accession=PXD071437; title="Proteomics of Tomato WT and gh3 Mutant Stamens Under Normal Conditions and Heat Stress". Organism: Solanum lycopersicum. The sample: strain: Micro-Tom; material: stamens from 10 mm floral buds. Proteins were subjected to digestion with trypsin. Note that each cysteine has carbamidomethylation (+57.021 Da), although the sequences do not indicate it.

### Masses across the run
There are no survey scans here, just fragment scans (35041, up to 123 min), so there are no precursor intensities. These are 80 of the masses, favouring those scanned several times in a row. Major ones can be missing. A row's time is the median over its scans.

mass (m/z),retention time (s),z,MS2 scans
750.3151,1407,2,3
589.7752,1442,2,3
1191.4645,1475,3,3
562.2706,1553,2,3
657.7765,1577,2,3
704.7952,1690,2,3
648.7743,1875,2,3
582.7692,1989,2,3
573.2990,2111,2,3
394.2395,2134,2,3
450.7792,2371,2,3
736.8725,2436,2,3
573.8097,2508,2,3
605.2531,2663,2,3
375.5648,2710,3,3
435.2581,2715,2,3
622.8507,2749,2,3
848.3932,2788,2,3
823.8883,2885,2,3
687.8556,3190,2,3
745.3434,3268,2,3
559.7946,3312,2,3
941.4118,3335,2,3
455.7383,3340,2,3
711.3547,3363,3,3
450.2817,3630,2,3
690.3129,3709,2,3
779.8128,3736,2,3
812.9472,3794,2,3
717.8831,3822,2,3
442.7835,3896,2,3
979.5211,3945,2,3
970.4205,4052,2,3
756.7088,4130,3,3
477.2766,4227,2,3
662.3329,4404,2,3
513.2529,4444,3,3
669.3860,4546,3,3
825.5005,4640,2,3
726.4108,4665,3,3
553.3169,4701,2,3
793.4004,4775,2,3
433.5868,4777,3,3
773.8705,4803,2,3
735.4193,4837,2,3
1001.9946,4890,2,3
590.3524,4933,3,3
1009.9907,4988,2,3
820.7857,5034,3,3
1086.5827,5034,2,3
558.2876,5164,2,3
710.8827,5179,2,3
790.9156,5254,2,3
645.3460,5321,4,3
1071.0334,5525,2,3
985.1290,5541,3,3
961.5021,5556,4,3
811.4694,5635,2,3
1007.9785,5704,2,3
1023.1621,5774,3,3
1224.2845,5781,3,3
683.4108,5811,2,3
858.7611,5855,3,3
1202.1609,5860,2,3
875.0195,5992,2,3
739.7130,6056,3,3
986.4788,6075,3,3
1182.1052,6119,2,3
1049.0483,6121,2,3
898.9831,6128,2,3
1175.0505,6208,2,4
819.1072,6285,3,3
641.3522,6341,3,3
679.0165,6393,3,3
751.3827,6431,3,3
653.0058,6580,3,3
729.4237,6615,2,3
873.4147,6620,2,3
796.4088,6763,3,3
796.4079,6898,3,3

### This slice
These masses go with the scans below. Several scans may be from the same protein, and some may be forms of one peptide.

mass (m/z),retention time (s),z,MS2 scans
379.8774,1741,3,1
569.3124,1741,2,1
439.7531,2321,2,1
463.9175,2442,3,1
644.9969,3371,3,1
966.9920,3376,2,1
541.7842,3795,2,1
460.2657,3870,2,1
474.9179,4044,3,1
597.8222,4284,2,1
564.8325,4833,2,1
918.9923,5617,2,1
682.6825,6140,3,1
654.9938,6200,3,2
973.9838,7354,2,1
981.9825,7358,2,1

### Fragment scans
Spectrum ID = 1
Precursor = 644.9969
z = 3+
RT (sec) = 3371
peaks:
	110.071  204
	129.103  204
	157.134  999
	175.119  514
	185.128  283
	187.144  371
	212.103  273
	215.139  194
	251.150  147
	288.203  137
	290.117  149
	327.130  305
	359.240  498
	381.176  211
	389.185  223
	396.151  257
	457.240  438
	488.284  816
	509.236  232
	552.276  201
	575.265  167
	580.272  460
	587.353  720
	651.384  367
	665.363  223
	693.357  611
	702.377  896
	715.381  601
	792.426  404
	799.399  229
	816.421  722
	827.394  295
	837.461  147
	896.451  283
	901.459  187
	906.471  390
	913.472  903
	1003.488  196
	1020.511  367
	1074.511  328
Call: AIEEHLVNNPNDVEALR (99%)
Peak labels:
m/z 110.071: Imm-H
m/z 157.134: a2
m/z 175.119: y1
m/z 185.128: b2
m/z 212.103: internal-NP
m/z 251.150: internal-HL
m/z 288.203: y2
m/z 327.130: internal-PND
m/z 359.240: y3
m/z 396.151: internal-EEH
m/z 457.240: y8++
m/z 488.284: y4
m/z 509.236: internal-IEEH
m/z 552.276: a5
m/z 580.272: b5
m/z 587.353: y5
m/z 665.363: a6
m/z 693.357: b6
m/z 702.377: y6
m/z 792.426: b7
m/z 799.399: y7-NH3
m/z 816.421: y7
m/z 896.451: y8-NH3
m/z 906.471: b8
m/z 913.472: y8
m/z 1003.488: b9-NH3
m/z 1020.511: b9

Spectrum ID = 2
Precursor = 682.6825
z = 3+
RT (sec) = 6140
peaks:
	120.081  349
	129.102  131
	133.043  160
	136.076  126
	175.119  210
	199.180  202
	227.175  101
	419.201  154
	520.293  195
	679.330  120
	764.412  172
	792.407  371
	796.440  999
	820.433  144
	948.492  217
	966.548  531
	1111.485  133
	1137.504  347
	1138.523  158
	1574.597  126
Call: DFRPYLCQGIIYTLMR (99%)
Peak labels:
m/z 120.081: Imm-F
m/z 133.043: Imm-C(cam)
m/z 136.076: Imm-Y
m/z 175.119: y1
m/z 199.180: internal-II-CO
m/z 227.175: internal-II
m/z 419.201: b3
m/z 520.293: y4
m/z 679.330: b5
m/z 764.412: a6
m/z 792.407: b6
m/z 796.440: y6
m/z 966.548: y8
m/z 1137.504: b9

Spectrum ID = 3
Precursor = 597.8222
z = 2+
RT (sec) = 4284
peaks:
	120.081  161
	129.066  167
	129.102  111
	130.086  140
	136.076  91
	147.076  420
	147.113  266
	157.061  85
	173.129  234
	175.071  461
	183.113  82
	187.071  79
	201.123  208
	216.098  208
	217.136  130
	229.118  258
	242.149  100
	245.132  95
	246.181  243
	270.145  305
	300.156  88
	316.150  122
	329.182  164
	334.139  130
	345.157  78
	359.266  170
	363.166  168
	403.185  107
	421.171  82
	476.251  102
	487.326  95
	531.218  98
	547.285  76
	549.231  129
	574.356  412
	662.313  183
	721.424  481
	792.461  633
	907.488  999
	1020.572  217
Call: SSLDAFSQIVK (99%)
Peak labels:
m/z 120.081: Imm-F
m/z 129.102: y1-H2O
m/z 130.086: y1-NH3
m/z 147.076: a2
m/z 147.113: y1
m/z 157.061: b2-H2O
m/z 173.129: internal-SL-CO
m/z 175.071: b2
m/z 183.113: internal-SL-H2O
m/z 187.071: internal-DA
m/z 201.123: internal-SL
m/z 216.098: internal-SQ
m/z 229.118: internal-LD
m/z 242.149: internal-QI
m/z 246.181: y2
m/z 270.145: b3-H2O
m/z 300.156: internal-LDA
m/z 316.150: internal-SLD
m/z 329.182: internal-SQI
m/z 334.139: internal-DAF
m/z 345.157: internal-FSQ-H2O
m/z 359.266: y3
m/z 363.166: internal-FSQ
m/z 403.185: b4
m/z 421.171: internal-DAFS
m/z 476.251: internal-FSQI
m/z 487.326: y4
m/z 574.356: y5
m/z 721.424: y6
m/z 792.461: y7
m/z 907.488: y8
m/z 1020.572: y9

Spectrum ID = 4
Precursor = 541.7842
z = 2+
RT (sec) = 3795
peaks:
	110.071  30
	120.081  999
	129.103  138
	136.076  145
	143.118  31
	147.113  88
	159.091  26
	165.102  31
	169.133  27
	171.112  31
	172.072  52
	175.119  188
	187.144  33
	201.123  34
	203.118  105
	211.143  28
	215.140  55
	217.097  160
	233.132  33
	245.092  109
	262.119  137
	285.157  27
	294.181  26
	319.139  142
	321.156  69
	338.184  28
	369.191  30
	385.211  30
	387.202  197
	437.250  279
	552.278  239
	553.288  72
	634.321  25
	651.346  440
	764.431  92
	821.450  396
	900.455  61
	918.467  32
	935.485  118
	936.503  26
Call: FNGLVDVYR (99%)
Peak labels:
m/z 120.081: Imm-F
m/z 136.076: Imm-Y
m/z 143.118: internal-GL-CO
m/z 171.112: internal-GL
m/z 172.072: internal-NG
m/z 175.119: y1
m/z 245.092: b2-NH3
m/z 262.119: b2
m/z 285.157: internal-NGL
m/z 319.139: b3
m/z 321.156: y2-NH3
m/z 338.184: y2
m/z 385.211: internal-GLVD
m/z 437.250: y3
m/z 552.278: y4
m/z 634.321: y5-NH3
m/z 651.346: y5
m/z 764.431: y6
m/z 821.450: y7
m/z 918.467: y8-NH3
m/z 935.485: y8

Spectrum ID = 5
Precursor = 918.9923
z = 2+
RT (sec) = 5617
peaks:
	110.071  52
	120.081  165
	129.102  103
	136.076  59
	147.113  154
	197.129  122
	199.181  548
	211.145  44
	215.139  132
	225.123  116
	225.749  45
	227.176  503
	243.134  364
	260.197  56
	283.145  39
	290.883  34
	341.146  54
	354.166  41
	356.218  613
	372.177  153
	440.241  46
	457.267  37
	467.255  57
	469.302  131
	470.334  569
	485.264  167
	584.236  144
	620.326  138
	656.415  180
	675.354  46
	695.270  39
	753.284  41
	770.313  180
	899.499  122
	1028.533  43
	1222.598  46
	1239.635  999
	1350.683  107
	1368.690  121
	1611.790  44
Call: LIELEPNENEWPLLK (99%)
Peak labels:
m/z 129.102: y1-H2O
m/z 147.113: y1
m/z 199.181: a2
m/z 211.145: internal-PL
m/z 215.139: internal-IE-CO
m/z 225.123: internal-IE-H2O
m/z 227.176: b2
m/z 243.134: internal-IE
m/z 260.197: y2
m/z 341.146: internal-EPN
m/z 354.166: internal-ELE-H2O
m/z 356.218: b3
m/z 372.177: internal-ELE
m/z 469.302: b4
m/z 470.334: y4
m/z 485.264: internal-IELE
m/z 584.236: internal-PNENE
m/z 620.326: y10++
m/z 656.415: y5
m/z 770.313: internal-PNENEW
m/z 899.499: y7
m/z 1028.533: y8
m/z 1239.635: y10
m/z 1368.690: y11

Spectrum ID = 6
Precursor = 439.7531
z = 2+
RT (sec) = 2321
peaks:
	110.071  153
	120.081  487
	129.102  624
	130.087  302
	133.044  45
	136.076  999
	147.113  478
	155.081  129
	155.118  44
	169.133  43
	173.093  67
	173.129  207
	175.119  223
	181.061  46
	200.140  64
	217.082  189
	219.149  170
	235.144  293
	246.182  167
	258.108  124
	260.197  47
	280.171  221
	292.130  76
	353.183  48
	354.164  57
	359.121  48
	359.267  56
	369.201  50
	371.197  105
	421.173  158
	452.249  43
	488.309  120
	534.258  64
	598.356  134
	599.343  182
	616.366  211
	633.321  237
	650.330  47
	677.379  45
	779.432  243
Call: VYQELVK (99%)
Peak labels:
m/z 129.102: y1-H2O
m/z 130.087: y1-NH3
m/z 136.076: Imm-Y
m/z 147.113: y1
m/z 235.144: a2
m/z 246.182: y2
m/z 258.108: internal-QE
m/z 292.130: internal-YQ
m/z 359.267: y3
m/z 421.173: internal-YQE
m/z 488.309: y4
m/z 534.258: internal-YQEL
m/z 598.356: y5-H2O
m/z 599.343: y5-NH3
m/z 616.366: y5
m/z 633.321: b5
m/z 779.432: y6

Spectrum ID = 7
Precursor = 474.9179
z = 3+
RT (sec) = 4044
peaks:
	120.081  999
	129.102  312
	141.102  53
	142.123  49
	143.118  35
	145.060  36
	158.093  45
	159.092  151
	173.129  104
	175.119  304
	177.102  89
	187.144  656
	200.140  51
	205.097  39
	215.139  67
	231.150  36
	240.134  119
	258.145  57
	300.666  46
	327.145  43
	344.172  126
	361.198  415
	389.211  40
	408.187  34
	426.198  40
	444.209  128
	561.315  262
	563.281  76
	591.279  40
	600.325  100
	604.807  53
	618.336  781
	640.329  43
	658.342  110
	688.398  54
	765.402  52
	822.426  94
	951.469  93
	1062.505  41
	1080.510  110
Call: TIKEEGFGSLWR (99%)
Peak labels:
m/z 120.081: Imm-F
m/z 145.060: internal-GS
m/z 158.093: y1-NH3
m/z 159.092: Imm-W
m/z 175.119: y1
m/z 177.102: internal-GF-CO
m/z 187.144: a2
m/z 205.097: internal-GF
m/z 215.139: b2
m/z 240.134: internal-KE-H2O
m/z 258.145: internal-KE
m/z 300.666: y5-H2O++
m/z 344.172: y2-NH3
m/z 361.198: y2
m/z 444.209: internal-KEEG
m/z 561.315: y4
m/z 600.325: y5-H2O
m/z 604.807: y10++
m/z 618.336: y5
m/z 640.329: b6-H2O
m/z 658.342: b6
m/z 765.402: y6
m/z 822.426: y7
m/z 951.469: y8
m/z 1062.505: y9-H2O
m/z 1080.510: y9

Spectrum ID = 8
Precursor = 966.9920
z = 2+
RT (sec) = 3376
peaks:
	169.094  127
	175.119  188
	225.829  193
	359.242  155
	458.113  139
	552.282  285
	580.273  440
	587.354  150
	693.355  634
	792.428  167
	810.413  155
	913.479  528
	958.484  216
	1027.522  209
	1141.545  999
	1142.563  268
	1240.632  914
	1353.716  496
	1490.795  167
Same neutral mass as scan 1, at another charge and at about the same time. Recurring here: scan 1's b5, b6, b7, y1, y3, y5 and y8.
Call: AIEEHLVNNPNDVEALR (99%)
Peak labels:
m/z 175.119: y1
m/z 359.242: y3
m/z 552.282: a5
m/z 580.273: b5
m/z 587.354: y5
m/z 693.355: b6
m/z 792.428: b7
m/z 810.413: y14++
m/z 913.479: y8
m/z 958.484: p-NH3++
m/z 1027.522: y9
m/z 1240.632: y11
m/z 1353.716: y12

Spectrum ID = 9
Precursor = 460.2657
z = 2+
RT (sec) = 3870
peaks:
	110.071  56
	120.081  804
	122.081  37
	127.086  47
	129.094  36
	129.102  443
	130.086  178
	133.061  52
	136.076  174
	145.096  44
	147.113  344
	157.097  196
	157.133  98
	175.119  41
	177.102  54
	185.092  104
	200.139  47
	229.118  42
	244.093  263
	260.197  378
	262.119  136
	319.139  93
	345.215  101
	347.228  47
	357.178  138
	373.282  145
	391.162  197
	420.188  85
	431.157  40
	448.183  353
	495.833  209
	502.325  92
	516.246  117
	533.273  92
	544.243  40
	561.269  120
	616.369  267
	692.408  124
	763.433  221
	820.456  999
Call: VGFNEILK (99%)
Peak labels:
m/z 120.081: Imm-F
m/z 129.102: a2
m/z 130.086: y1-NH3
m/z 147.113: y1
m/z 157.097: b2
m/z 244.093: internal-NE
m/z 260.197: y2
m/z 262.119: internal-FN
m/z 319.139: internal-GFN
m/z 357.178: internal-NEI
m/z 373.282: y3
m/z 391.162: internal-FNE
m/z 448.183: internal-GFNE
m/z 502.325: y4
m/z 616.369: y5
m/z 763.433: y6
m/z 820.456: y7

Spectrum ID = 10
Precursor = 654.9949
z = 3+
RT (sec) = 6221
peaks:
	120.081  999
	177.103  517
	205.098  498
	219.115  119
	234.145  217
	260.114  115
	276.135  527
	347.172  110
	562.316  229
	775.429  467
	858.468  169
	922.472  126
Call: GFAAFATDFLM[+15.9949]GGVSAAVSK (90%)
Peak labels:
m/z 120.081: Imm-F
m/z 177.103: a2
m/z 205.098: b2
m/z 219.115: internal-FA
m/z 234.145: y2
m/z 276.135: b3
m/z 347.172: b4
m/z 562.316: y6
m/z 775.429: y9
m/z 858.468: y10-CH4SO
m/z 922.472: y10

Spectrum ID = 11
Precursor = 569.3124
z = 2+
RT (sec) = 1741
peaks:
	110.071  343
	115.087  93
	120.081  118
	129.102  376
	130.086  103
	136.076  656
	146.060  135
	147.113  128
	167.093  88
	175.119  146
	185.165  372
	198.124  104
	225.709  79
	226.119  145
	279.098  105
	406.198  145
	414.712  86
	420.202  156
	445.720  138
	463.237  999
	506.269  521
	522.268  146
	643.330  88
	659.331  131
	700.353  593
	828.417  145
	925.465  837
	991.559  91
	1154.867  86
Call: LVPQGHPYAR (99%)
Peak labels:
m/z 110.071: Imm-H
m/z 136.076: Imm-Y
m/z 175.119: y1
m/z 185.165: a2
m/z 198.124: internal-PQ-CO
m/z 226.119: internal-PQ
m/z 406.198: y7-NH3++
m/z 414.712: y7++
m/z 420.202: internal-PQGH
m/z 463.237: y8++
m/z 506.269: y4
m/z 643.330: y5
m/z 700.353: y6
m/z 828.417: y7
m/z 925.465: y8

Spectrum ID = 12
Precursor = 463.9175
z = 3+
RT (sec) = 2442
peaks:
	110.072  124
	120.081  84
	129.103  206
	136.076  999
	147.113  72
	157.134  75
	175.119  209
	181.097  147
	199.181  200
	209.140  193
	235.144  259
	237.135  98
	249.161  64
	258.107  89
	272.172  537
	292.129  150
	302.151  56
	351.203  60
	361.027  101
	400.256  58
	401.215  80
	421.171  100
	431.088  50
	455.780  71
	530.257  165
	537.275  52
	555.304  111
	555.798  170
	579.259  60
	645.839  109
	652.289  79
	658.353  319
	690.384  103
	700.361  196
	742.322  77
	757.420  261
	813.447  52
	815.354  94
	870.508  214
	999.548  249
Against scan 6, the neutral mass is about 511.24 Da heavier. Moved by the same mass: scan 6's y1 to 658.353 (y5 here), y2 to 757.420 (y6 here), y3 to 870.508 (y7 here), y4 to 999.548 (y8 here).
Call: VYQELVKEEPR (99%)
Peak labels:
m/z 136.076: Imm-Y
m/z 175.119: y1
m/z 235.144: a2
m/z 258.107: internal-QE
m/z 272.172: y2
m/z 292.129: internal-YQ
m/z 401.215: y3
m/z 421.171: internal-YQE
m/z 530.257: y4
m/z 555.304: y9-H2O++
m/z 555.798: y9-NH3++
m/z 645.839: y10++
m/z 658.353: y5
m/z 757.420: y6
m/z 870.508: y7
m/z 999.548: y8

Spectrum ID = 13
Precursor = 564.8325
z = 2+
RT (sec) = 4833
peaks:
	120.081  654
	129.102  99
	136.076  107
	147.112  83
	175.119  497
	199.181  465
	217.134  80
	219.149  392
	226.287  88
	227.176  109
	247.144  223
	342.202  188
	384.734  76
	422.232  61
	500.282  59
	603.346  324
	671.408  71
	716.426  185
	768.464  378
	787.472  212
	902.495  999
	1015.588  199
Call: ILDAISIIDR (99%)
Peak labels:
m/z 175.119: y1
m/z 199.181: a2
m/z 227.176: b2
m/z 342.202: b3
m/z 603.346: y5
m/z 716.426: y6
m/z 787.472: y7
m/z 902.495: y8
m/z 1015.588: y9

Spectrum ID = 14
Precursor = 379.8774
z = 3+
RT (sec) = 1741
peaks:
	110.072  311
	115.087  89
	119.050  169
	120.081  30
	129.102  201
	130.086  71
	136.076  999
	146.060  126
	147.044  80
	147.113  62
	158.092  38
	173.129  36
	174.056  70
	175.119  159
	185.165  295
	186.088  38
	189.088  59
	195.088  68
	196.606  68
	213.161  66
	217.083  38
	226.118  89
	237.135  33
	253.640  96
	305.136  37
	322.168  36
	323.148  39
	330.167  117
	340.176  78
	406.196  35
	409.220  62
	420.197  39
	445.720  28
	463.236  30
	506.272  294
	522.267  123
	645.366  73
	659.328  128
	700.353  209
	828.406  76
The same neutral mass as scan 11, at another charge and at about the same time. Recurring here: that scan's y1, y4, y6, y7 and y8++.
Call: LVPQGHPYAR (99%)
Peak labels:
m/z 110.072: Imm-H
m/z 136.076: Imm-Y
m/z 158.092: y1-NH3
m/z 175.119: y1
m/z 185.165: a2
m/z 186.088: internal-QG
m/z 195.088: internal-GH
m/z 213.161: b2
m/z 226.118: internal-PQ
m/z 253.640: y4++
m/z 322.168: y5++
m/z 323.148: internal-QGH
m/z 406.196: y7-NH3++
m/z 409.220: y3
m/z 420.197: internal-PQGH
m/z 463.236: y8++
m/z 506.272: y4
m/z 700.353: y6
m/z 828.406: y7

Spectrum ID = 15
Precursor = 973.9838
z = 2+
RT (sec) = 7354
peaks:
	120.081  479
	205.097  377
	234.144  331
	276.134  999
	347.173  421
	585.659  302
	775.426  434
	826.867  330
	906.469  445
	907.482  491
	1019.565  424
Compared with scan 10, the neutral mass is about 16.01 Da lighter. Shared peaks include scan 10's b2, b3, b4, y2 and y9. Moved by the same mass: scan 10's y10 to 906.469.
Call: GFAAFATDFLMGGVSAAVSK (90%)
Peak labels:
m/z 120.081: Imm-F
m/z 205.097: b2
m/z 234.144: y2
m/z 276.134: b3
m/z 347.173: b4
m/z 775.426: y9
m/z 906.469: y10
m/z 1019.565: y11

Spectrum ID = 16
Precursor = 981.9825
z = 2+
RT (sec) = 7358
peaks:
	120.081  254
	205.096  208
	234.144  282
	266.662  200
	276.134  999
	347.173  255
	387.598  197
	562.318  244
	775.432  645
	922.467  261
Same neutral mass as scan 10, at another charge, but 19 min later. Recurring here: scan 10's b2, b3, b4, y2, y6, y9 and y10.
Call: GFAAFATDFLM[+15.9949]GGVSAAVSK (90%)
Peak labels:
m/z 120.081: Imm-F
m/z 205.096: b2
m/z 234.144: y2
m/z 276.134: b3
m/z 347.173: b4
m/z 562.318: y6
m/z 775.432: y9
m/z 922.467: y10

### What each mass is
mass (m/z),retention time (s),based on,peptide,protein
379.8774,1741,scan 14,LVPQGHPYAR,Uncharacterized protein (A0A3Q7HVH2)
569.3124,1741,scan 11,LVPQGHPYAR,Uncharacterized protein (A0A3Q7HVH2)
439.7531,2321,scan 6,VYQELVK,Uncharacterized protein (A0A3Q7HVH2)
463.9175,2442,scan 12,VYQELVKEEPR,Uncharacterized protein (A0A3Q7HVH2)
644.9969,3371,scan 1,AIEEHLVNNPNDVEALR,Uncharacterized protein (A0A3Q7HVH2)
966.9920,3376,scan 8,AIEEHLVNNPNDVEALR,Uncharacterized protein (A0A3Q7HVH2)
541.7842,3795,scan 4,FNGLVDVYR,ADP/ATP translocase (A0A3Q7JN23)
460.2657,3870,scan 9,VGFNEILK,Uncharacterized protein (A0A3Q7HVH2)
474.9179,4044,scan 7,TIKEEGFGSLWR,ADP/ATP translocase (A0A3Q7JN23)
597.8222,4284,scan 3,SSLDAFSQIVK,ADP/ATP translocase (A0A3Q7JN23)
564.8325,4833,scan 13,ILDAISIIDR,Uncharacterized protein (A0A3Q7HVH2)
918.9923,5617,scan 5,LIELEPNENEWPLLK,Uncharacterized protein (A0A3Q7HVH2)
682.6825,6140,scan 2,DFRPYLCQGIIYTLMR,Uncharacterized protein (A0A3Q7HVH2)
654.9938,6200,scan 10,GFAAFATDFLM[+15.9949]GGVSAAVSK,ADP/ATP translocase (A0A3Q7JN23)
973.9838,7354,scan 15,GFAAFATDFLMGGVSAAVSK,ADP/ATP translocase (A0A3Q7JN23)
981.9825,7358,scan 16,GFAAFATDFLM[+15.9949]GGVSAAVSK,ADP/ATP translocase (A0A3Q7JN23)

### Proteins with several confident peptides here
- Scans 1, 2, 5, 6, 8, 9, 11, 12, 13 and 14: 8 peptides of Uncharacterized protein (A0A3Q7HVH2). These scans cover residues 18-34, 46-70, 85-92, 163-189 and 204-213 of its 238 residues.
- Scans 3, 4, 7, 10, 15 and 16: 4 peptides of ADP/ATP translocase (LOC544050, A0A3Q7JN23). These scans cover residues 82-101, 140-151, 234-242 and 331-341 of its 386 residues.